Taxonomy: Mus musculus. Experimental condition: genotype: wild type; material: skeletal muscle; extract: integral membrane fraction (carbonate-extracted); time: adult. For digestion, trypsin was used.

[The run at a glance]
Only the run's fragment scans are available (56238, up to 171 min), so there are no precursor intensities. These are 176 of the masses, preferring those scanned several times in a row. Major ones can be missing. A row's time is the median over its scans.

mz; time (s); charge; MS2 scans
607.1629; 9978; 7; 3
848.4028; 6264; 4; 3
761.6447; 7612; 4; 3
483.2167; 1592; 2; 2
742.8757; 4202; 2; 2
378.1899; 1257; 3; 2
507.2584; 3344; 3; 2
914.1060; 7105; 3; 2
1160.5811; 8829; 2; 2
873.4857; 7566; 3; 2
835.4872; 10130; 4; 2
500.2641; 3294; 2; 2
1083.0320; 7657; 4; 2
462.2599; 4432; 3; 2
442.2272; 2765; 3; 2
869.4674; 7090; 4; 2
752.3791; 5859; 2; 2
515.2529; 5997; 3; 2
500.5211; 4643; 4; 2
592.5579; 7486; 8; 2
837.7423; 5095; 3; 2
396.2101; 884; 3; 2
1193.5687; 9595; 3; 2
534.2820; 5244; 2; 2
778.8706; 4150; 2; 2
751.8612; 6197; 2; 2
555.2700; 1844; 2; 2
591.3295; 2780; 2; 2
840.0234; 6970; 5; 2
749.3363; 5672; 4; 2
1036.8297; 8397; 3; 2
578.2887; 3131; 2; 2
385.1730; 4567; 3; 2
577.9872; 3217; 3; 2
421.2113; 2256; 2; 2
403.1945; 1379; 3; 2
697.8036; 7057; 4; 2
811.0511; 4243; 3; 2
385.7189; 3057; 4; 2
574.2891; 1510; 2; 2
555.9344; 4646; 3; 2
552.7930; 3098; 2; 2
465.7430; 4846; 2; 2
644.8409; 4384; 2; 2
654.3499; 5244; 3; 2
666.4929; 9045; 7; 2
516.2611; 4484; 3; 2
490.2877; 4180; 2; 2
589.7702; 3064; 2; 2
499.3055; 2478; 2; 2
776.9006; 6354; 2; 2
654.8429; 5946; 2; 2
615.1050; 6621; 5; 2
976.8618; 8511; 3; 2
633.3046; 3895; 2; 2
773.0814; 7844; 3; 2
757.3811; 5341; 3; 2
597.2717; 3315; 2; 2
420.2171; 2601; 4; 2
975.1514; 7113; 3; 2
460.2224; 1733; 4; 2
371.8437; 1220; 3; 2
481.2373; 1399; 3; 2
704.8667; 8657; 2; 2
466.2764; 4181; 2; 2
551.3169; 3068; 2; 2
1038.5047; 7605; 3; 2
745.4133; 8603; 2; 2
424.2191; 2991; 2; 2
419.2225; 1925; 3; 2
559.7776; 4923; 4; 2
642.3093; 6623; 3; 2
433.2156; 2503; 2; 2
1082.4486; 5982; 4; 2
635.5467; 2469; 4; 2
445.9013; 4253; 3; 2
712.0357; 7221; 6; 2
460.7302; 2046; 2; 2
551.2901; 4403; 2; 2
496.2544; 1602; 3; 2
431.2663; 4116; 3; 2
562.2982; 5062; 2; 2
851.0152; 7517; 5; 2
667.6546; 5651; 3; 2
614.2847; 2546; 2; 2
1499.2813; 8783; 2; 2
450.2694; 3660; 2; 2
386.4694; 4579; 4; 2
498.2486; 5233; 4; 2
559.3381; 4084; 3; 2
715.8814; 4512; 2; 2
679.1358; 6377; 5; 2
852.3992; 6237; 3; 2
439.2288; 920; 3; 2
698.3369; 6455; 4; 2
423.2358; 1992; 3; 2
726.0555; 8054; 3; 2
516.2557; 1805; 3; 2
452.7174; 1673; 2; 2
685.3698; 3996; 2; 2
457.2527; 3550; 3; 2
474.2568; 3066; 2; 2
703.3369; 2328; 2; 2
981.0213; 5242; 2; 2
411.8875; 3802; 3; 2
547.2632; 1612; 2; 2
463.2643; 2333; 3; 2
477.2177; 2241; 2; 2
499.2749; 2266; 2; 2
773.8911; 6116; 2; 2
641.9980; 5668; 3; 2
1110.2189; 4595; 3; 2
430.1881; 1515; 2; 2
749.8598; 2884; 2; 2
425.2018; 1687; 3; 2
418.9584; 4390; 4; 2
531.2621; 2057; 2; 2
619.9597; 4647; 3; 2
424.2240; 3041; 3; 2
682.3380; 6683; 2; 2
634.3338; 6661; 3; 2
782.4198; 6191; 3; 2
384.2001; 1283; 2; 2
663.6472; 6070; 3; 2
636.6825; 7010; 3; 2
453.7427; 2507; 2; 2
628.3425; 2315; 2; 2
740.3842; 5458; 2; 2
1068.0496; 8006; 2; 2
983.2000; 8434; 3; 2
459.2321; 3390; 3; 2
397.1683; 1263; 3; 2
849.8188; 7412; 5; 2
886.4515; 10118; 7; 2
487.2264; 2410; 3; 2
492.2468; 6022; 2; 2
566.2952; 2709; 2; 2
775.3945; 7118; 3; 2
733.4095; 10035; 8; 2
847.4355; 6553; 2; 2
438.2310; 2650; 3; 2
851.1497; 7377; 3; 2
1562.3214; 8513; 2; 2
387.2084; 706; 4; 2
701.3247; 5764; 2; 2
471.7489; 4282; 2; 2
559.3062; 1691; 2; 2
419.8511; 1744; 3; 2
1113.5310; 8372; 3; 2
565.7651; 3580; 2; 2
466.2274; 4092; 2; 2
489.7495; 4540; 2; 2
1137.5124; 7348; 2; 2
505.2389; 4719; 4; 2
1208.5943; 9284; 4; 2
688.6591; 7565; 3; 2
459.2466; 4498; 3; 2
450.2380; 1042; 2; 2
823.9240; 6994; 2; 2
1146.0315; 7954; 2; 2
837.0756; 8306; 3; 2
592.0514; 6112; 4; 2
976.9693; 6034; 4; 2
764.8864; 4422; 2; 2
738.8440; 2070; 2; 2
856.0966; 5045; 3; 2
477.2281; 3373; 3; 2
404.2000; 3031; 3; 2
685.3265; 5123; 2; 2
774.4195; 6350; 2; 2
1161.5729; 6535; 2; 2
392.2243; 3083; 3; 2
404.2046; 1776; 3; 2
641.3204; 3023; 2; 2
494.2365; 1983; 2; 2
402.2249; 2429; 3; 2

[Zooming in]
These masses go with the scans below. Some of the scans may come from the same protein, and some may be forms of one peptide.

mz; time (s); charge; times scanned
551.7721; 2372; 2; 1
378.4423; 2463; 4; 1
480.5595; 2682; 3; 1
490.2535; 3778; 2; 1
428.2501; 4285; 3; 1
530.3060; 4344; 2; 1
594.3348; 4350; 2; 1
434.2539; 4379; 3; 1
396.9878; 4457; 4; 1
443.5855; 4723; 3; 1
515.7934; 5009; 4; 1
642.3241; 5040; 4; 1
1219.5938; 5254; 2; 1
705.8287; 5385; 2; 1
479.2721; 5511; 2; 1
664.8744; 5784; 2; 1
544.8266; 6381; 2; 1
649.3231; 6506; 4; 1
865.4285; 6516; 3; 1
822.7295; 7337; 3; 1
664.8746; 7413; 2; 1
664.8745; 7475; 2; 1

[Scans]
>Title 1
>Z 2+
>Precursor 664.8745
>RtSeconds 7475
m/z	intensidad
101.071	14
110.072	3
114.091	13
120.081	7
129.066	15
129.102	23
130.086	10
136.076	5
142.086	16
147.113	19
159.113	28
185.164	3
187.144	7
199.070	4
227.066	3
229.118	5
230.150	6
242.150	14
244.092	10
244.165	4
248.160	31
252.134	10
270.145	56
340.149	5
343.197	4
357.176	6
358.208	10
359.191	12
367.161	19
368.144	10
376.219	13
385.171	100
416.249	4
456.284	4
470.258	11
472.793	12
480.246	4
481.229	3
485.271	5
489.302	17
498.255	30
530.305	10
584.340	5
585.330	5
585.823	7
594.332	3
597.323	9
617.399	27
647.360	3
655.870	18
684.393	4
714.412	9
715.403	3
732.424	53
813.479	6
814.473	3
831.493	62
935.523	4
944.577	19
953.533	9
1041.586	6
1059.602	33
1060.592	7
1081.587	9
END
Marked peaks: 101.07 (immonium Q); 114.09 (a(1)); 129.10 (y(1)-H2O); 130.09 (y(1)-NH3); 142.09 (b(1)); 147.11 (y(1)); 229.12 (internal DL); 230.15 (y(2)-H2O); 242.15 (a(2)); 244.09 (internal QD); 248.16 (y(2)); 252.13 (b(2)-H2O); 270.15 (b(2)); 343.20 (internal VDK); 357.18 (a(3)); 358.21 (y(3)-H2O); 359.19 (y(3)-NH3); 367.16 (b(3)-H2O); 368.14 (b(3)-NH3); 376.22 (y(3)); 385.17 (b(3)); 416.25 (y(7)²⁺); 456.28 (internal LVDK); 470.26 (a(4)); 472.79 (y(8)²⁺); 480.25 (b(4)-H2O); 481.23 (b(4)-NH3); 485.27 (internal DKLQ); 489.30 (y(4)); 498.26 (b(4)); 530.31 (y(9)²⁺); 585.33 (y(10)-H2O²⁺); 585.82 (y(10)-NH3²⁺); 594.33 (y(10)²⁺); 597.32 (b(5)); 617.40 (y(5)); 655.87 (parent-H2O²⁺); 714.41 (y(6)-H2O); 715.40 (y(6)-NH3); 732.42 (y(6)); 813.48 (y(7)-H2O); 814.47 (y(7)-NH3); 831.49 (y(7)); 935.52 (b(8)-H2O); 944.58 (y(8)); 953.53 (b(8)); 1041.59 (y(9)-H2O); 1059.60 (y(9)); 1081.59 (b(9))
Peptide call: (fo)-LQDLVDKLQTK, probability 75%; or none of these, probability 25%
Source protein: Myosin-4 (Myh4, Q5SX39), if the peptide is right

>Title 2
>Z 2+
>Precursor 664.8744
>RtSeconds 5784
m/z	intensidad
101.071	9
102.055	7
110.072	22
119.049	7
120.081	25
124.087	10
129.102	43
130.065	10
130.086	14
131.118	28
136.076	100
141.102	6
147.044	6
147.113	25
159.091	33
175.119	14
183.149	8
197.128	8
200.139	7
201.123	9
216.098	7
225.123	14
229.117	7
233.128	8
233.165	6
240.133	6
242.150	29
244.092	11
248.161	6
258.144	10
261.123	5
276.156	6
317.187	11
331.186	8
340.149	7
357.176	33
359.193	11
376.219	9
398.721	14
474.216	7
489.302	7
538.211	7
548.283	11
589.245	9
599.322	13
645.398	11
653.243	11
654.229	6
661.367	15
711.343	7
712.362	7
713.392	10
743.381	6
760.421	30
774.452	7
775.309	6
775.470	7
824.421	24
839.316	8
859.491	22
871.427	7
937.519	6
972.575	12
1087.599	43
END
Marked peaks: 101.07 (immonium Q); 129.10 (y(1)-H2O); 130.09 (y(1)-NH3); 147.11 (y(1)); 225.12 (b(2)-NH3); 242.15 (b(2)); 248.16 (y(2)); 340.15 (b(3)-NH3); 357.18 (b(3)); 359.19 (y(3)-NH3); 376.22 (y(3)); 489.30 (y(4)); 599.32 (y(10)-H2O²⁺); 645.40 (y(5)); 760.42 (y(6)); 859.49 (y(7)); 972.58 (y(8)); 1087.60 (y(9))
Peptide call: LQDLVDK(fo)LQTK, probability 90%
Source protein: Myosin-4 (Myh4, Q5SX39)

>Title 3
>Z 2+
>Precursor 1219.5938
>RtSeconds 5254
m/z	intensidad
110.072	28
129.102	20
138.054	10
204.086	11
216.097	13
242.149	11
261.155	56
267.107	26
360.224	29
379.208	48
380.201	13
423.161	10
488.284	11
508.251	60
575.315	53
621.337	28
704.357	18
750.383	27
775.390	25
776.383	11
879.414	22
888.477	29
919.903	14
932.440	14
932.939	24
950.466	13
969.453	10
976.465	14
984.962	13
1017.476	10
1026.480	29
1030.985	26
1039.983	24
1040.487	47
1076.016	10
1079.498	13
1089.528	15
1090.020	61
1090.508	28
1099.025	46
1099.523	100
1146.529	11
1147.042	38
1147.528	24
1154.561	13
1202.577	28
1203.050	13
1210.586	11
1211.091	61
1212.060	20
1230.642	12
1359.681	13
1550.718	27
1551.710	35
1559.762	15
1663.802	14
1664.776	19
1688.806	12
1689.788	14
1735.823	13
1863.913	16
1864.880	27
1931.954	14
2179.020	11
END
Marked peaks: 110.07 (immonium H); 129.10 (y(1)-H2O); 216.10 (internal SQ); 242.15 (b(2)); 261.16 (y(2)); 267.11 (internal HE); 360.22 (y(3)); 379.21 (b(3)); 488.28 (y(4)); 508.25 (b(4)); 575.32 (y(5)); 621.34 (b(5)); 704.36 (y(6)); 750.38 (b(6)); 775.39 (y(7)); 879.41 (b(7)); 888.48 (y(8)); 932.44 (b(16)²⁺); 932.94 (b(16)²⁺ M+1); 950.47 (b(8)); 1030.99 (b(18)-H2O²⁺); 1039.98 (b(18)²⁺); 1040.49 (b(18)²⁺ M+1); 1079.50 (b(9)); 1089.53 (b(19)²⁺); 1090.02 (y(19)-H2O²⁺); 1090.51 (y(19)-NH3²⁺); 1099.03 (y(19)²⁺); 1099.52 (y(19)²⁺ M+1); 1146.53 (b(20)²⁺); 1210.59 (parent-H2O²⁺); 1230.64 (y(11)); 1359.68 (y(12)); 1550.72 (b(13)); 1551.71 (b(13) M+1); 1559.76 (y(14)); 1663.80 (b(14)); 1688.81 (y(15)); 2179.02 (y(19)-H2O)
Peptide call: IQHELEEAEERADIAESQVNK, probability 50%; or LQHELEEAEERADIAESQVNK, probability 50%
Source protein: Myosin-4 (Myh4, Q5SX39) (or a close relative)

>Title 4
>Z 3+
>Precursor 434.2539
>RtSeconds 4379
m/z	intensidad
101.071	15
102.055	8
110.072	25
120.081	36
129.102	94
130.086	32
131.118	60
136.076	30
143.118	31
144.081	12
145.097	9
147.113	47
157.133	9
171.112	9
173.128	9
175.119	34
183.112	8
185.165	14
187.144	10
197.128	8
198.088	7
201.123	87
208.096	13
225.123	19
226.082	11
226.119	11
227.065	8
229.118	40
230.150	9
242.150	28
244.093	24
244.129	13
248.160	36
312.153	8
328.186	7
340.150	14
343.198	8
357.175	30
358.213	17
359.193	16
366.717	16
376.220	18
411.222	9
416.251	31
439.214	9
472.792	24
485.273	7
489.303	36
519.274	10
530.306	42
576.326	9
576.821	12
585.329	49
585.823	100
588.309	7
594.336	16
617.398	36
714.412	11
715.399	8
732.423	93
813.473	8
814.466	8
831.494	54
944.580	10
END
Relative to scan 2, this peptide measures about 27.99 Da lighter. Recurring here: that scan's b(2), b(3), y(1), y(2), y(3) and y(4). Shifted by that mass: scan 2's y(5) to 617.40, y(6) to 732.42, y(7) to 831.49, y(8) to 944.58.
Marked peaks: 101.07 (immonium Q); 129.10 (y(1)-H2O); 130.09 (y(1)-NH3); 147.11 (y(1)); 201.12 (internal DL-CO); 225.12 (b(2)-NH3); 229.12 (internal DL); 230.15 (y(2)-H2O); 242.15 (b(2)); 244.09 (internal QD); 244.13 (internal DK); 248.16 (y(2)); 328.19 (internal DLV); 340.15 (b(3)-NH3); 343.20 (internal VDK); 357.18 (b(3)); 358.21 (y(3)-H2O); 359.19 (y(3)-NH3); 366.72 (y(6)²⁺); 376.22 (y(3)); 416.25 (y(7)²⁺); 472.79 (y(8)²⁺); 485.27 (internal DKLQ); 489.30 (y(4)); 530.31 (y(9)²⁺); 585.33 (y(10)-H2O²⁺); 585.82 (y(10)-NH3²⁺); 594.34 (y(10)²⁺); 617.40 (y(5)); 714.41 (y(6)-H2O); 715.40 (y(6)-NH3); 732.42 (y(6)); 814.47 (y(7)-NH3); 831.49 (y(7)); 944.58 (y(8))
Peptide call: LQDLVDKLQTK, probability 99%
Source protein: Myosin-4 (Myh4, Q5SX39)

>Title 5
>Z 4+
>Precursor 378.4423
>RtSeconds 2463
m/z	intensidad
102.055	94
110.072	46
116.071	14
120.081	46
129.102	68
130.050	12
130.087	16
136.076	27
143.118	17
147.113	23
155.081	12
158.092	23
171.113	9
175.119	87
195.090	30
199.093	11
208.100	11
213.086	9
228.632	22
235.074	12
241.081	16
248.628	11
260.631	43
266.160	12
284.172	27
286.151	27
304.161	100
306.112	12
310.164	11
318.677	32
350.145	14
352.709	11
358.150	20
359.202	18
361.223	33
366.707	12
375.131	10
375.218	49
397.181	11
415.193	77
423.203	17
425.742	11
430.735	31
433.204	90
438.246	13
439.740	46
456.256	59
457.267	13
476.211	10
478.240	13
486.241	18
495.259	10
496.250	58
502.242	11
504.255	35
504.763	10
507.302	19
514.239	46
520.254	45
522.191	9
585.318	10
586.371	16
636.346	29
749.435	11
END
Marked peaks: 102.06 (immonium E); 110.07 (immonium H); 158.09 (y(1)-NH3); 175.12 (y(1)); 208.10 (y(3)-H2O²⁺); 286.15 (y(2)-H2O); 304.16 (y(2)); 310.16 (b(5)-NH3²⁺); 318.68 (b(5)²⁺); 366.71 (b(6)-NH3²⁺); 375.22 (b(6)²⁺); 415.19 (y(3)-H2O); 430.74 (b(7)-H2O²⁺); 433.20 (y(3)); 439.74 (b(7)²⁺); 495.26 (b(8)-H2O²⁺); 504.26 (parent³⁺); 507.30 (b(4)); 636.35 (b(5)); 749.44 (b(6))
Peptide call: KIQHELEEAEER, probability 50%; or KLQHELEEAEER, probability 50%
Source protein: Myosin-4 (Myh4, Q5SX39) (or a close relative)

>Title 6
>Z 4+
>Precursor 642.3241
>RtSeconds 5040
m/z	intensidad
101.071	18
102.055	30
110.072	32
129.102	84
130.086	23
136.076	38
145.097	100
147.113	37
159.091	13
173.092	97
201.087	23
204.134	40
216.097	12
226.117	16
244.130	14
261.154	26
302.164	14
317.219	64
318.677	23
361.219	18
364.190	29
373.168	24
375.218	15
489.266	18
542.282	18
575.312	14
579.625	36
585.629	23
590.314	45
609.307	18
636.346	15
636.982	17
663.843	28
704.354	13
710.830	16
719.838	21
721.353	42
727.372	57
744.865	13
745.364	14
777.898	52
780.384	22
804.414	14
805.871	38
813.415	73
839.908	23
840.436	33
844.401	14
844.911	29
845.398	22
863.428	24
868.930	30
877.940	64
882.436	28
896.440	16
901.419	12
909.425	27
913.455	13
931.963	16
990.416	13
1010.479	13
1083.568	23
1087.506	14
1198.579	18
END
Marked peaks: 101.07 (immonium Q); 102.06 (immonium E); 110.07 (immonium H); 129.10 (y(1)-H2O); 130.09 (y(1)-NH3); 147.11 (y(1)); 244.13 (y(2)-NH3); 261.15 (y(2)); 318.68 (b(5)²⁺); 375.22 (b(6)²⁺); 575.31 (y(5)); 636.35 (b(5)); 704.35 (y(6)); 744.87 (y(13)²⁺); 745.36 (y(13)²⁺ M+1); 780.38 (y(14)²⁺); 839.91 (b(14)²⁺); 844.91 (y(15)²⁺); 896.44 (b(15)²⁺); 909.43 (y(16)²⁺); 931.96 (b(16)²⁺)
Peptide call: KIQHELEEAEERADIAESQVNK, probability 50%; or KLQHELEEAEERADIAESQVNK, probability 50%
Source protein: Myosin-4 (Myh4, Q5SX39) (or a close relative)

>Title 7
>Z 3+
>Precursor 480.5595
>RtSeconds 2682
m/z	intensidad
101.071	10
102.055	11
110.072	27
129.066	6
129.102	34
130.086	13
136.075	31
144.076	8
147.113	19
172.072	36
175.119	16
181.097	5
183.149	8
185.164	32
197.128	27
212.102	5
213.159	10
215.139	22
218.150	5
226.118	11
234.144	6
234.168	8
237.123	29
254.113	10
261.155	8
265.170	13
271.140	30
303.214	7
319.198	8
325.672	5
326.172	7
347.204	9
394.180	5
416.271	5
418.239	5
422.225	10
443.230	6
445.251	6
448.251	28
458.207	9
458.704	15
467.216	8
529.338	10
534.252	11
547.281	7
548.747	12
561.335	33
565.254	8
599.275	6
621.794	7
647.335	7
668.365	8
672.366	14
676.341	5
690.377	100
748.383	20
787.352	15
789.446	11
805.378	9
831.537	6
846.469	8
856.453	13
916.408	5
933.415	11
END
Marked peaks: 101.07 (immonium Q); 102.06 (a(1)); 129.10 (y(1)-H2O); 130.09 (y(1)-NH3); 136.08 (immonium Y); 147.11 (y(1)); 215.14 (a(2)); 303.21 (y(2)); 326.17 (b(3)-H2O); 394.18 (y(6)-H2O²⁺); 418.24 (y(3)); 458.21 (y(7)-H2O²⁺); 458.70 (y(7)-NH3²⁺); 467.22 (y(7)²⁺); 547.28 (y(4)); 548.75 (y(8)²⁺); 599.28 (y(9)²⁺); 787.35 (y(6)-H2O); 916.41 (y(7)-NH3); 933.42 (y(7))
Peptide call: ELTYQT(fo)EEDRK, probability 90%
Source protein: Myosin-4 (Myh4, Q5SX39) (or a close relative)

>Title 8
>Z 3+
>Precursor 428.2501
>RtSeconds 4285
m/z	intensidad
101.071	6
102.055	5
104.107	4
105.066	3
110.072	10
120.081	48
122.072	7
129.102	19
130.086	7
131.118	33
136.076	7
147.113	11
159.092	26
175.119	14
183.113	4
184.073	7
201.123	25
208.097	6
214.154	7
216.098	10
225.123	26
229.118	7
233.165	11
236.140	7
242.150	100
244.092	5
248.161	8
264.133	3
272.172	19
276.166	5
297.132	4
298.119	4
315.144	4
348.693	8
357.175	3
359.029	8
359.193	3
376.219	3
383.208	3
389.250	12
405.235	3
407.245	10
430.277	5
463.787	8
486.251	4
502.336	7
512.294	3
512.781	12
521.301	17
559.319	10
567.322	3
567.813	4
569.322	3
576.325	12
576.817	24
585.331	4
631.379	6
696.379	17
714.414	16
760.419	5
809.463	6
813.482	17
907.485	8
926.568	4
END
Compared with scan 4, the neutral mass is about 18.01 Da lighter. Shared peaks include that scan's b(2), b(3), y(1), y(2) and y(3). Moved by the same mass, divided by the ion's charge: that scan's y(6) to 714.41, y(7) to 813.48, y(7)²⁺ to 407.25, y(8) to 926.57, y(8)²⁺ to 463.79.
Marked peaks: 101.07 (immonium Q); 129.10 (y(1)-H2O); 130.09 (y(1)-NH3); 147.11 (y(1)); 201.12 (internal DL-CO); 214.15 (a(2)); 216.10 (internal QD-CO); 225.12 (b(2)-NH3); 229.12 (internal DL); 242.15 (b(2)); 244.09 (internal QD); 248.16 (y(2)); 357.18 (b(3)); 359.19 (y(3)-NH3); 376.22 (y(3)); 407.25 (y(7)²⁺); 463.79 (y(8)²⁺); 512.29 (y(9)-H2O²⁺); 521.30 (y(9)²⁺); 576.33 (y(10)-H2O²⁺); 576.82 (y(10)-NH3²⁺); 585.33 (y(10)²⁺); 714.41 (y(6)); 813.48 (y(7)); 926.57 (y(8))
Peptide call: LQDLVD(-h2o)KLQTK, probability 90%
Source protein: Myosin-4 (Myh4, Q5SX39)

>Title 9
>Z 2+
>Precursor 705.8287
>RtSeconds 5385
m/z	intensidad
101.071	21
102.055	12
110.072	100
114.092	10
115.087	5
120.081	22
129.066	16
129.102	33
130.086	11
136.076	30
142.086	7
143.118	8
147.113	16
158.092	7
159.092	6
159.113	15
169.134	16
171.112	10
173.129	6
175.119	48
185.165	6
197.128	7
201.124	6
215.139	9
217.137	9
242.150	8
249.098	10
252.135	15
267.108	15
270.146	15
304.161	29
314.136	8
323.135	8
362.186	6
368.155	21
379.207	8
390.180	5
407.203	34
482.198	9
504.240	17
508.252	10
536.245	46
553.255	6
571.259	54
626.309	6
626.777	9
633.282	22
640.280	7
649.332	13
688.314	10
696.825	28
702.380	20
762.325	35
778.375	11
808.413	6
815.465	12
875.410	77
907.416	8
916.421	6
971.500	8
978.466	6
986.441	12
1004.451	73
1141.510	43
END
Marked peaks: 101.07 (immonium Q); 102.06 (immonium E); 110.07 (immonium H); 114.09 (a(1)); 142.09 (b(1)); 158.09 (y(1)-NH3); 175.12 (y(1)); 242.15 (a(2)); 249.10 (internal HE-H2O); 252.14 (b(2)-H2O); 267.11 (internal HE); 270.15 (b(2)); 304.16 (y(2)); 379.21 (a(3)); 390.18 (b(3)-NH3); 407.20 (b(3)); 504.24 (y(4)); 508.25 (a(4)); 536.25 (b(4)); 571.26 (y(9)²⁺); 626.78 (y(10)-NH3²⁺); 633.28 (y(5)); 649.33 (b(5)); 696.83 (parent-H2O²⁺); 762.33 (y(6)); 778.38 (b(6)); 875.41 (y(7)); 907.42 (b(7)); 986.44 (y(8)-H2O); 1004.45 (y(8)); 1141.51 (y(9))
Peptide call: (fo)-IQHELEEAEER, probability 45%; or (fo)-LQHELEEAEER, probability 45%
Source protein: Myosin-4 (Myh4, Q5SX39) (or a close relative)

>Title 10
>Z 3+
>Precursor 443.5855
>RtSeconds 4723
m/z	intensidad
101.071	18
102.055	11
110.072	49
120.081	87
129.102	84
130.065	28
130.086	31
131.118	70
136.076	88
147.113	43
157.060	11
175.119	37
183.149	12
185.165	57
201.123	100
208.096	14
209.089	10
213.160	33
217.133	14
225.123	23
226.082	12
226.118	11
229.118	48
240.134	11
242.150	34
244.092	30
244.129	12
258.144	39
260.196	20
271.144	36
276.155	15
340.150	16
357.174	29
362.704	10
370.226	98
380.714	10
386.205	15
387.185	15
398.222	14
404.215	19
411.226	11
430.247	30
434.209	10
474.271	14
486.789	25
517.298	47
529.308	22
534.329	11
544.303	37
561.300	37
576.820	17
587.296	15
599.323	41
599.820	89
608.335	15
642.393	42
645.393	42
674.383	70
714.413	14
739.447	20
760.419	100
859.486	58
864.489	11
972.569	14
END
Same neutral mass as scan 2, in a different charge state, but 18 min earlier. A modification may sit on another residue here, which would move the fragments between the two sites. Shared peaks include that scan's b(2), b(3), y(1), y(5), y(6), y(7) and y(8).
Marked peaks: 101.07 (immonium Q); 129.10 (y(1)-H2O); 130.09 (y(1)-NH3); 147.11 (y(1)); 225.12 (b(2)-NH3); 242.15 (b(2)); 258.14 (y(2)-H2O); 276.16 (y(2)); 340.15 (b(3)-NH3); 357.17 (b(3)); 380.71 (y(6)²⁺); 386.21 (y(3)-H2O); 387.19 (y(3)-NH3); 404.22 (y(3)); 430.25 (y(7)²⁺); 486.79 (y(8)²⁺); 517.30 (y(4)); 544.30 (y(9)²⁺); 599.32 (y(10)-H2O²⁺); 599.82 (y(10)-NH3²⁺); 608.34 (y(10)²⁺); 645.39 (y(5)); 760.42 (y(6)); 859.49 (y(7)); 972.57 (y(8))
Peptide call: LQDLVDKLQT(fo)K, probability 90%
Source protein: Myosin-4 (Myh4, Q5SX39)

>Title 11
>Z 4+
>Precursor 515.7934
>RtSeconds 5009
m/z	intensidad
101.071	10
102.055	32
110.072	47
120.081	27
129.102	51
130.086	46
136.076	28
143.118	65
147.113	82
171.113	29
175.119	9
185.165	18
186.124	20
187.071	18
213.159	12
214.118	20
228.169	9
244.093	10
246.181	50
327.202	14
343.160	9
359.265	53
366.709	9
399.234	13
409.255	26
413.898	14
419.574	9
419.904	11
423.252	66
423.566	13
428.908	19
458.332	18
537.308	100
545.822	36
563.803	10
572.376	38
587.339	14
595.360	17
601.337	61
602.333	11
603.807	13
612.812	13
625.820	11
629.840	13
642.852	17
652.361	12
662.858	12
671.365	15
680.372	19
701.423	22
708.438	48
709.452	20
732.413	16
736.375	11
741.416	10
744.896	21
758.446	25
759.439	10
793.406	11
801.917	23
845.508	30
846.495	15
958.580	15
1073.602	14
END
Marked peaks: 101.07 (immonium Q); 102.06 (immonium E); 110.07 (immonium H); 129.10 (y(1)-H2O); 130.09 (y(1)-NH3); 147.11 (y(1)); 185.17 (internal VI-CO); 186.12 (internal NV-CO); 187.07 (internal GE); 213.16 (internal VI); 214.12 (internal NV); 228.17 (y(2)-H2O); 244.09 (internal DQ); 246.18 (y(2)); 327.20 (internal NVI); 343.16 (internal ENV); 359.27 (y(3)); 399.23 (b(3)); 423.25 (b(7)²⁺); 458.33 (y(4)); 537.31 (b(9)²⁺); 572.38 (y(5)); 595.36 (b(5)); 601.34 (b(10)²⁺); 642.85 (b(11)-H2O²⁺); 671.37 (b(12)-H2O²⁺); 680.37 (b(12)²⁺); 701.42 (y(6)); 708.44 (b(6)); 736.38 (b(13)-NH3²⁺); 741.42 (y(7)-NH3); 744.90 (b(13)²⁺); 758.45 (y(7)); 793.41 (b(14)-NH3²⁺); 801.92 (b(14)²⁺); 958.58 (b(8)); 1073.60 (b(9))
Peptide call: LERPVIHIDQTGENVIVK, probability 99%
Source protein: Amine oxidase [flavin-containing] B (Maob, Q8BW75)

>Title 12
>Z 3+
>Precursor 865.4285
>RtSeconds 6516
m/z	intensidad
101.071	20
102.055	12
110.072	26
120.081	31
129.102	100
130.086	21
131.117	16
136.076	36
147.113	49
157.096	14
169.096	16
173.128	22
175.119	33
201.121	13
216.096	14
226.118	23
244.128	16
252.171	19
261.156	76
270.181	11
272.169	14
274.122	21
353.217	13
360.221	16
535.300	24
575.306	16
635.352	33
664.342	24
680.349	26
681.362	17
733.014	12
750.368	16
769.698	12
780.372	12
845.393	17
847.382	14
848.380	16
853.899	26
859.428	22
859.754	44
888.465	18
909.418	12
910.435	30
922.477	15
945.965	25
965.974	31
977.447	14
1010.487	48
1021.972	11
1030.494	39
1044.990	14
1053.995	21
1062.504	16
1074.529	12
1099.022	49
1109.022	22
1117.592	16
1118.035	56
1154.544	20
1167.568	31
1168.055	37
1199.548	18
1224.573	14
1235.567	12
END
Marked peaks: 101.07 (immonium Q); 102.06 (immonium E); 110.07 (immonium H); 129.10 (a(1)); 130.09 (y(1)-NH3); 147.11 (y(1)); 157.10 (b(1)); 216.10 (internal SQ); 244.13 (y(2)-NH3); 252.17 (b(2)-H2O); 261.16 (y(2)); 270.18 (b(2)); 360.22 (y(3)); 535.30 (b(4)); 575.31 (y(5)); 664.34 (b(5)); 680.35 (y(12)²⁺); 733.01 (y(19)³⁺); 780.37 (y(14)²⁺); 845.39 (b(14)-NH3²⁺); 853.90 (b(14)²⁺); 859.43 (parent-H2O³⁺); 859.75 (parent-NH3³⁺); 888.47 (y(8)); 909.42 (y(16)²⁺); 910.44 (b(15)²⁺); 945.97 (b(16)²⁺); 965.97 (y(17)²⁺); 1010.49 (b(17)²⁺); 1021.97 (y(18)-NH3²⁺); 1030.49 (y(18)²⁺); 1044.99 (b(18)-H2O²⁺); 1054.00 (b(18)²⁺); 1074.53 (y(10)); 1099.02 (y(19)²⁺); 1109.02 (b(19)-H2O²⁺); 1118.04 (b(19)²⁺); 1154.54 (y(20)-NH3²⁺); 1167.57 (b(20)²⁺); 1224.57 (b(21)²⁺); 1235.57 (b(10))
Peptide call: (fo)-KIQHELEEAEERADIAESQVNK, probability 35%; or (fo)-KLQHELEEAEERADIAESQVNK, probability 35%; or K(fo)IQHELEEAEERADIAESQVNK, probability 20%
Source protein: Myosin-4 (Myh4, Q5SX39) (or a close relative)

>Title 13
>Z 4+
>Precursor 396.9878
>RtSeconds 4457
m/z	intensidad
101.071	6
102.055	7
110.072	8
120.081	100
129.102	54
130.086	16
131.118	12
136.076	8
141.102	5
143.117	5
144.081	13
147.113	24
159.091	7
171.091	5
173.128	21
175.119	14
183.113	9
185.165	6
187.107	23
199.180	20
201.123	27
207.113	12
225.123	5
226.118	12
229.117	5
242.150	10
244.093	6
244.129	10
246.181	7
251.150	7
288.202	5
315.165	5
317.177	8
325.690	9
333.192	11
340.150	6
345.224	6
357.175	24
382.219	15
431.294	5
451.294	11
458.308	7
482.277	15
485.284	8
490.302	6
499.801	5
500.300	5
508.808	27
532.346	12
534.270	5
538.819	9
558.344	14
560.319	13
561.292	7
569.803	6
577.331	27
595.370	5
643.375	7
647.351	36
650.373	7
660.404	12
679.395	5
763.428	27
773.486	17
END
Relative to scan 4, this peptide measures about 284.18 Da heavier. Recurring here: scan 4's b(2), b(3) and y(1). Moved by the same mass, divided by the ion's charge: that scan's y(2) to 532.35 (y(4) here), y(3) to 660.40 (y(5) here), y(4) to 773.49 (y(6) here), y(6)²⁺ to 508.81 (y(8)²⁺ here), y(7)²⁺ to 558.34 (y(9)²⁺ here).
Marked peaks: 101.07 (immonium Q); 129.10 (y(1)-H2O); 130.09 (y(1)-NH3); 147.11 (y(1)); 225.12 (b(2)-NH3); 242.15 (b(2)); 246.18 (y(2)); 340.15 (b(3)-NH3); 357.18 (b(3)); 431.29 (y(3)); 451.29 (y(7)²⁺); 499.80 (y(8)-H2O²⁺); 500.30 (y(8)-NH3²⁺); 508.81 (y(8)²⁺); 532.35 (y(4)); 558.34 (y(9)²⁺); 643.38 (y(5)-NH3); 660.40 (y(5)); 773.49 (y(6))
Peptide call: LQDLVDKLQTK(cam)VK, probability 90%
Source protein: Myosin-4 (Myh4, Q5SX39)

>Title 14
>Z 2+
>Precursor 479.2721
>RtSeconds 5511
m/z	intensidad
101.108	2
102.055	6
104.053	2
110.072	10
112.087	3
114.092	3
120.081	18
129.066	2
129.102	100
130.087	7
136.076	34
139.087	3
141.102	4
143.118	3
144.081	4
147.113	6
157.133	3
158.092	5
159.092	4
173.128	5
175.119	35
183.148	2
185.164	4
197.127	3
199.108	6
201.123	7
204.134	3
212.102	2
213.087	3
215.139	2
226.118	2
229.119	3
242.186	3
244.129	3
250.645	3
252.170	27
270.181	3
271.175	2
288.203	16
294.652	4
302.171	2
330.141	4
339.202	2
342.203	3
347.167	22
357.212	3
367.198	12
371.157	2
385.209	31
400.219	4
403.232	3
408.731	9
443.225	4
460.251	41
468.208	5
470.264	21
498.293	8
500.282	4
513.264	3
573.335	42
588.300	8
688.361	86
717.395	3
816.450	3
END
Marked peaks: 101.11 (immonium K); 112.09 (immonium R-NH3); 114.09 (a(1)); 158.09 (y(1)-NH3); 175.12 (y(1)); 201.12 (internal DI-CO); 229.12 (internal DI); 242.19 (a(2)); 244.13 (internal KD); 252.17 (b(2)-H2O); 270.18 (b(2)); 330.14 (y(3)-NH3); 342.20 (internal DIL); 347.17 (y(3)); 357.21 (a(3)); 367.20 (b(3)-H2O); 385.21 (b(3)); 400.22 (y(7)-NH3²⁺); 408.73 (y(7)²⁺); 443.23 (y(4)-NH3); 460.25 (y(4)); 470.26 (parent-H2O²⁺); 498.29 (b(4)); 573.34 (y(5)); 688.36 (y(6)); 816.45 (y(7))
Peptide call: (fo)-IKDILGDR, probability 90%
Source protein: Amine oxidase [flavin-containing] B (Maob, Q8BW75)

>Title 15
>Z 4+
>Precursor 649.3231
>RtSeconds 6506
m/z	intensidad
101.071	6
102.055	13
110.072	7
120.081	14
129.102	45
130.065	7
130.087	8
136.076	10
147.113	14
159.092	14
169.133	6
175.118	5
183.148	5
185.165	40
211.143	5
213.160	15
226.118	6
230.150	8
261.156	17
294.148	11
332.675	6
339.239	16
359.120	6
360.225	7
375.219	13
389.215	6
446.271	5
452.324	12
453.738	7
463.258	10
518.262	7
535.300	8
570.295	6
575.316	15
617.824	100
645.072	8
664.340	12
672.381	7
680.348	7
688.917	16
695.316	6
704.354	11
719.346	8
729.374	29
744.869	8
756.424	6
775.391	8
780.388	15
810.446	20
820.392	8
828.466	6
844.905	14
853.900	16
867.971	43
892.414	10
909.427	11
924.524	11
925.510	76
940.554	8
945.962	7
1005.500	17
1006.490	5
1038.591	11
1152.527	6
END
Marked peaks: 101.07 (immonium Q); 102.06 (immonium E); 110.07 (immonium H); 129.10 (a(1)); 130.09 (y(1)-NH3); 147.11 (y(1)); 261.16 (y(2)); 332.68 (b(5)²⁺); 360.23 (y(3)); 389.22 (b(6)²⁺); 453.74 (b(7)²⁺); 518.26 (b(8)²⁺); 535.30 (b(4)); 575.32 (y(5)); 645.07 (parent-NH3⁴⁺); 664.34 (b(5)); 680.35 (y(12)²⁺); 704.35 (y(6)); 744.87 (y(13)²⁺); 775.39 (y(7)); 780.39 (y(14)²⁺); 844.91 (y(15)²⁺); 853.90 (b(14)²⁺); 909.43 (y(16)²⁺); 945.96 (b(16)²⁺)
Peptide call: (fo)-KIQHELEEAEERADIAESQVNK, probability 30%; or (fo)-KLQHELEEAEERADIAESQVNK, probability 30%; or K(fo)IQHELEEAEERADIAESQVNK, probability 10%; or none of these, probability 30%
Source protein: Myosin-4 (Myh4, Q5SX39) (or a close relative), if the peptide is right

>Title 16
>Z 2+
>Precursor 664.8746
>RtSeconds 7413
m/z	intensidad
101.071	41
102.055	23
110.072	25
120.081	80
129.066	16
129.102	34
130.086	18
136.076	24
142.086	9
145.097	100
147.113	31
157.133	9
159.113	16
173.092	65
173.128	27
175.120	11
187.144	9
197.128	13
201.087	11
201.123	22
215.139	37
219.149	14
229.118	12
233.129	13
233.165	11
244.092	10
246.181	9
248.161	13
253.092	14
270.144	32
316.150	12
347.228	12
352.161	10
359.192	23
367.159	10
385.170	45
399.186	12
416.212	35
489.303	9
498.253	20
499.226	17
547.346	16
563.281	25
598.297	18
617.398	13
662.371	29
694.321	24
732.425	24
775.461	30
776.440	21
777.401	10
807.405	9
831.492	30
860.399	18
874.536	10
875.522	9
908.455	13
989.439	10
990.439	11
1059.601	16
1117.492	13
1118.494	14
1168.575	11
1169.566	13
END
The same precursor as scan 2, but 27 min later. A modification may sit on another residue here, which would move the fragments between the two sites. Recurring here: that scan's y(1), y(2) and y(4).
Marked peaks: 101.07 (immonium Q); 129.10 (y(1)-H2O); 130.09 (y(1)-NH3); 142.09 (b(1)); 147.11 (y(1)); 248.16 (y(2)); 270.14 (b(2)); 359.19 (y(3)-NH3); 367.16 (b(3)-H2O); 385.17 (b(3)); 489.30 (y(4)); 498.25 (b(4)); 617.40 (y(5)); 732.43 (y(6)); 831.49 (y(7)); 1059.60 (y(9))
Peptide call: (fo)-LQDLVDKLQTK, probability 90%
Source protein: Myosin-4 (Myh4, Q5SX39)

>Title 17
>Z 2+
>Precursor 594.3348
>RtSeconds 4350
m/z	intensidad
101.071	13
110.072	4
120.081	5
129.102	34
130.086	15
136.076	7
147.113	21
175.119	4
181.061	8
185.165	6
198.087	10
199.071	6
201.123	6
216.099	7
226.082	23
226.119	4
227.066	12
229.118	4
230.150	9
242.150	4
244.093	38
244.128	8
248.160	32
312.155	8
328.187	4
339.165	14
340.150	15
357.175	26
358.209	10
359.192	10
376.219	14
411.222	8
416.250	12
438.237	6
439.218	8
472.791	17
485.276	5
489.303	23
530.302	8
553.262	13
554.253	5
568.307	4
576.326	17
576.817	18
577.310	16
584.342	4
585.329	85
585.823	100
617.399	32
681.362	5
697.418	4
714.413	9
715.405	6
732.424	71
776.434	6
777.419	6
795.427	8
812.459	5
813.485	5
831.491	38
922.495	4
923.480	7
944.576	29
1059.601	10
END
Against scan 4, this peptide measures about 113.08 Da lighter. Shared peaks include scan 4's y(4), y(5), y(6), y(7), y(7)²⁺, y(8), y(8)²⁺ and y(9)²⁺. Shifted by that mass: scan 4's b(3) to 244.09 (b(2) here).
Marked peaks: 101.07 (a(1)); 129.10 (y(1)-H2O); 130.09 (y(1)-NH3); 147.11 (y(1)); 201.12 (internal DL-CO); 216.10 (a(2)); 226.08 (b(2)-H2O); 227.07 (b(2)-NH3); 229.12 (internal DL); 230.15 (y(2)-H2O); 242.15 (internal LQ); 244.09 (b(2)); 244.13 (internal DK); 248.16 (y(2)); 328.19 (internal DLV); 339.17 (b(3)-H2O); 340.15 (b(3)-NH3); 357.18 (b(3)); 358.21 (y(3)-H2O); 359.19 (y(3)-NH3); 376.22 (y(3)); 416.25 (y(7)²⁺); 438.24 (b(4)-H2O); 439.22 (b(4)-NH3); 472.79 (y(8)²⁺); 489.30 (y(4)); 530.30 (y(9)²⁺); 553.26 (b(5)-H2O); 585.33 (parent-H2O²⁺); 585.82 (parent-NH3²⁺); 617.40 (y(5)); 681.36 (b(6)-H2O); 714.41 (y(6)-H2O); 732.42 (y(6)); 795.43 (b(7)-NH3); 813.49 (y(7)-H2O); 831.49 (y(7)); 922.50 (b(8)-H2O); 923.48 (b(8)-NH3); 944.58 (y(8)); 1059.60 (y(9))
Peptide call: QDLVDKLQTK, probability 99%
Source protein: Myosin-4 (Myh4, Q5SX39)

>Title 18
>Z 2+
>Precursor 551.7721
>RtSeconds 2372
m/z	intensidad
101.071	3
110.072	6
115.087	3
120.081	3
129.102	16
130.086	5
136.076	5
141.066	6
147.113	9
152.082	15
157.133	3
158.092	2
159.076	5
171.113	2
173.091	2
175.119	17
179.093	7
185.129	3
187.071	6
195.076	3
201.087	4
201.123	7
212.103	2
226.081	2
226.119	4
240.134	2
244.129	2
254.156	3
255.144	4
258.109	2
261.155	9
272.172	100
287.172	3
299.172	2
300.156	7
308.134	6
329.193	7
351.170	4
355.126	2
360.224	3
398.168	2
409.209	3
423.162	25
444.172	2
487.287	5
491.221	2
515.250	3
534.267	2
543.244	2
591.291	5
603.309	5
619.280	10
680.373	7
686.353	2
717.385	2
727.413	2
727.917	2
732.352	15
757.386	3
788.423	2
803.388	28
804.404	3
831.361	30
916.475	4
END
Marked peaks: 101.07 (immonium Q); 129.10 (y(1)-H2O); 130.09 (y(1)-NH3); 147.11 (y(1)); 159.08 (a(2)); 187.07 (b(2)); 244.13 (y(2)-NH3); 261.16 (y(2)); 300.16 (b(3)); 360.22 (y(3)); 444.17 (internal AES(fo)Q); 603.31 (y(5)); 732.35 (y(6)); 803.39 (y(7)); 916.48 (y(8))
Peptide call: ADIAES(fo)QVNK, probability 90%
Source protein: Myosin-4 (Myh4, Q5SX39) (or a close relative)

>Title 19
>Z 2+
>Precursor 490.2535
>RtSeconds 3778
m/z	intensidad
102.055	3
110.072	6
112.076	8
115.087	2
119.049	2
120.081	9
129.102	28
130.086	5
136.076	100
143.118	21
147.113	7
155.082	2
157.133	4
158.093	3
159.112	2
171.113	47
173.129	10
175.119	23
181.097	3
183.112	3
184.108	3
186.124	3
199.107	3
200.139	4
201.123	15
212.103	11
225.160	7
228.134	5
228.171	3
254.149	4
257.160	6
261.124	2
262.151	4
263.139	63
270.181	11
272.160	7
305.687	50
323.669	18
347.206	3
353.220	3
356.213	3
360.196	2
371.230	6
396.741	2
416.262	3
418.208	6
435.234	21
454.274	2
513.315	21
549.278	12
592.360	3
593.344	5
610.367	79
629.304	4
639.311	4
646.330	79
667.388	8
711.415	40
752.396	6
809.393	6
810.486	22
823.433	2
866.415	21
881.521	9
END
Marked peaks: 136.08 (immonium Y); 143.12 (a(2)); 158.09 (y(1)-NH3); 171.11 (b(2)); 175.12 (y(1)); 184.11 (internal PN-CO); 212.10 (internal PN); 261.12 (internal YP); 323.67 (y(5)²⁺); 418.21 (y(3)-NH3); 435.23 (y(3)); 549.28 (y(4)); 629.30 (y(5)-NH3); 646.33 (y(5)); 809.39 (y(6)); 866.42 (y(7))
Peptide call: LGYPNPYR, probability 99%
Source protein: Ferrochelatase, mitochondrial (Fech, P22315)

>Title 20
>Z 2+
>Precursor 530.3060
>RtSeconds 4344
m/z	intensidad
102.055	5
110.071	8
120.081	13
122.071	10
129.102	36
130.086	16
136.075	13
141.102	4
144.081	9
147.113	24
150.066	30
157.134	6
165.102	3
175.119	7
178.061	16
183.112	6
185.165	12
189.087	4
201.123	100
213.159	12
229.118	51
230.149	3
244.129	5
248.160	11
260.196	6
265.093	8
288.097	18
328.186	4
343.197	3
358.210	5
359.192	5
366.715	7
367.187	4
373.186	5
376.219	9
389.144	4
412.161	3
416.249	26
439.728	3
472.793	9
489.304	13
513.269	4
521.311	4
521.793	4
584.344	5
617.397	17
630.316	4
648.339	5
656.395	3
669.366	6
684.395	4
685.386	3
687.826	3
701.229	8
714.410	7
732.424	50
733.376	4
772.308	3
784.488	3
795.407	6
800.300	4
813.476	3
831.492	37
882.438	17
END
Against scan 17, the neutral mass is about 128.06 Da lighter. Recurring here: scan 17's y(2), y(3), y(4), y(5), y(6), y(7), y(7)²⁺ and y(8)²⁺. Shifted by that mass: scan 17's b(3) to 229.12 (b(2) here).
Marked peaks: 129.10 (y(1)-H2O); 130.09 (y(1)-NH3); 147.11 (y(1)); 185.17 (internal LV-CO); 201.12 (a(2)); 213.16 (internal LV); 229.12 (b(2)); 230.15 (y(2)-H2O); 244.13 (internal DK); 248.16 (y(2)); 328.19 (b(3)); 343.20 (internal VDK); 358.21 (y(3)-H2O); 359.19 (y(3)-NH3); 366.72 (y(6)²⁺); 376.22 (y(3)); 416.25 (y(7)²⁺); 472.79 (y(8)²⁺); 489.30 (y(4)); 521.79 (parent-NH3²⁺); 617.40 (y(5)); 656.40 (a(6)); 684.40 (b(6)); 714.41 (y(6)-H2O); 732.42 (y(6)); 813.48 (y(7)-H2O); 831.49 (y(7))
Peptide call: DLVDKLQTK, probability 99%
Source protein: Myosin-4 (Myh4, Q5SX39)

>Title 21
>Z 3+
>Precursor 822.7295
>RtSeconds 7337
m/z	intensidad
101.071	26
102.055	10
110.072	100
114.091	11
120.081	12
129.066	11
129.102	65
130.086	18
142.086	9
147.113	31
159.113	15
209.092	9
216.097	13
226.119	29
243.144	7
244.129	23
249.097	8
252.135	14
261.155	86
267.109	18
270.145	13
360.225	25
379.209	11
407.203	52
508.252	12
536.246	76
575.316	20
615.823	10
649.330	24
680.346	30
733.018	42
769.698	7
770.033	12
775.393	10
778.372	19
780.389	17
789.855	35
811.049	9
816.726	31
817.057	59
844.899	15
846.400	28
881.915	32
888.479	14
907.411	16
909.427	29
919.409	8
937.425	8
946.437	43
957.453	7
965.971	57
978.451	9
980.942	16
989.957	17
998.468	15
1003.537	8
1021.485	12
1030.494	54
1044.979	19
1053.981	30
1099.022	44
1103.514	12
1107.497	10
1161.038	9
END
Marked peaks: 101.07 (immonium Q); 102.06 (immonium E); 110.07 (immonium H); 114.09 (a(1)); 129.10 (y(1)-H2O); 130.09 (y(1)-NH3); 142.09 (b(1)); 147.11 (y(1)); 216.10 (internal SQ); 243.14 (y(2)-H2O); 244.13 (y(2)-NH3); 249.10 (internal HE-H2O); 252.14 (b(2)-H2O); 261.16 (y(2)); 267.11 (internal HE); 270.15 (b(2)); 360.23 (y(3)); 379.21 (a(3)); 407.20 (b(3)); 508.25 (a(4)); 536.25 (b(4)); 575.32 (y(5)); 615.82 (y(11)²⁺); 649.33 (b(5)); 680.35 (y(12)²⁺); 733.02 (y(19)³⁺); 775.39 (y(7)); 778.37 (b(6)); 780.39 (y(14)²⁺); 789.86 (b(13)²⁺); 816.73 (parent-H2O³⁺); 817.06 (parent-NH3³⁺); 846.40 (b(14)²⁺); 881.92 (b(15)²⁺); 888.48 (y(8)); 907.41 (b(7)); 909.43 (y(16)²⁺); 937.43 (b(16)-H2O²⁺); 946.44 (b(16)²⁺); 957.45 (y(17)-NH3²⁺); 965.97 (y(17)²⁺); 978.45 (b(8)); 980.94 (b(17)-H2O²⁺); 989.96 (b(17)²⁺); 1021.49 (y(18)-H2O²⁺); 1030.49 (y(18)²⁺); 1044.98 (b(18)-H2O²⁺); 1053.98 (b(18)²⁺); 1099.02 (y(19)²⁺); 1103.51 (b(19)²⁺); 1107.50 (b(9))
Peptide call: (fo)-IQHELEEAEERADIAESQVNK, probability 45%; or (fo)-LQHELEEAEERADIAESQVNK, probability 45%; or none of these, probability 10%
Source protein: Myosin-4 (Myh4, Q5SX39) (or a close relative)

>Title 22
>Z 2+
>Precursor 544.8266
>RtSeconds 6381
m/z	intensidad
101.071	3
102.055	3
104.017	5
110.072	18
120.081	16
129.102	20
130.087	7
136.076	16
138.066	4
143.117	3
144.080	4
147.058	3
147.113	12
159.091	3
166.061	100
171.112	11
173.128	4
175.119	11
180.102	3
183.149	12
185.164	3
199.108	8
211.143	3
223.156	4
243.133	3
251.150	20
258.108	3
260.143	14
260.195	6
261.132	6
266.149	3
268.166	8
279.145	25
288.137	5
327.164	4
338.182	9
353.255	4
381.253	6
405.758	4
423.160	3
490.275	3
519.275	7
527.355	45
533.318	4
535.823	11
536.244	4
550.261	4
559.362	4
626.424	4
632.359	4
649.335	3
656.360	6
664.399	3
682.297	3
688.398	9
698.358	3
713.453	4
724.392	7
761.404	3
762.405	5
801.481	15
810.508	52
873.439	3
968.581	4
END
Marked peaks: 110.07 (immonium H); 129.10 (y(1)-H2O); 130.09 (y(1)-NH3); 138.07 (a(1)); 143.12 (internal GL-CO); 147.11 (y(1)); 166.06 (b(1)); 171.11 (internal GL); 183.15 (internal LP-CO); 211.14 (internal LP); 251.15 (a(2)); 260.20 (y(2)); 261.13 (b(2)-H2O); 268.17 (internal PGL); 279.15 (b(2)); 381.25 (internal PGLL); 405.76 (y(8)²⁺); 527.36 (y(5)); 535.82 (parent-H2O²⁺); 626.42 (y(6)); 698.36 (b(7)-H2O); 713.45 (y(7)); 810.51 (y(8))
Peptide call: (fo)-HLPSVPGLLK, probability 90%
Source protein: Amine oxidase [flavin-containing] B (Maob, Q8BW75)

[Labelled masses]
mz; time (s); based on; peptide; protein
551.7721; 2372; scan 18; ADIAES(fo)QVNK; Myh4 (or a close relative)
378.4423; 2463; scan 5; KIQHELEEAEER (I or L uncertain); Myh4 (or a close relative)
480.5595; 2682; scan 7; ELTYQT(fo)EEDRK; Myh4 (or a close relative)
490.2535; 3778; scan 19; LGYPNPYR; Fech
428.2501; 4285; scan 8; LQDLVD(-h2o)KLQTK; Myh4
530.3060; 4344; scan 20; DLVDKLQTK; Myh4
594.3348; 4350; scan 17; QDLVDKLQTK; Myh4
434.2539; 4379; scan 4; LQDLVDKLQTK; Myh4
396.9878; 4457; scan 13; LQDLVDKLQTK(cam)VK; Myh4
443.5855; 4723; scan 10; LQDLVDKLQT(fo)K; Myh4
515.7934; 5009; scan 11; LERPVIHIDQTGENVIVK; Maob
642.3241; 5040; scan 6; KIQHELEEAEERADIAESQVNK (I or L uncertain); Myh4 (or a close relative)
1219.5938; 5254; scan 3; IQHELEEAEERADIAESQVNK (I or L uncertain); Myh4 (or a close relative)
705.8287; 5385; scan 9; (fo)-IQHELEEAEER (I or L uncertain); Myh4 (or a close relative)
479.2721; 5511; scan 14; (fo)-IKDILGDR; Maob
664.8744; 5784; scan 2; LQDLVDK(fo)LQTK; Myh4
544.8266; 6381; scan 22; (fo)-HLPSVPGLLK; Maob
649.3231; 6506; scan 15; (fo)-KIQHELEEAEERADIAESQVNK (only a guess); Myh4 (or a close relative), if the peptide is right
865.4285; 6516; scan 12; (fo)-KIQHELEEAEERADIAESQVNK (site uncertain); Myh4 (or a close relative)
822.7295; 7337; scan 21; (fo)-IQHELEEAEERADIAESQVNK (I or L uncertain); Myh4 (or a close relative)
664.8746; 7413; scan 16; (fo)-LQDLVDKLQTK; Myh4
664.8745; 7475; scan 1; (fo)-LQDLVDKLQTK (uncertain); Myh4, if the peptide is right

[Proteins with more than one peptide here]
- Scans 2, 3, 4, 5, 6, 7, 8, 9, 10, 12, 13, 16, 17, 18, 20 and 21: 10 peptides of Myosin-4 (Myh4, Q5SX39). These scans cover residues 1853-1863, 1868-1880 and 1902-1923 of its 1939 residues. 6 of the peptides could also come from a close relative. Scans 1 and 15 may belong here too.
- Scans 11, 14 and 22: 3 peptides of Amine oxidase [flavin-containing] B (Maob, Q8BW75). These scans cover residues 221-228, 231-248 and 485-494 of its 520 residues.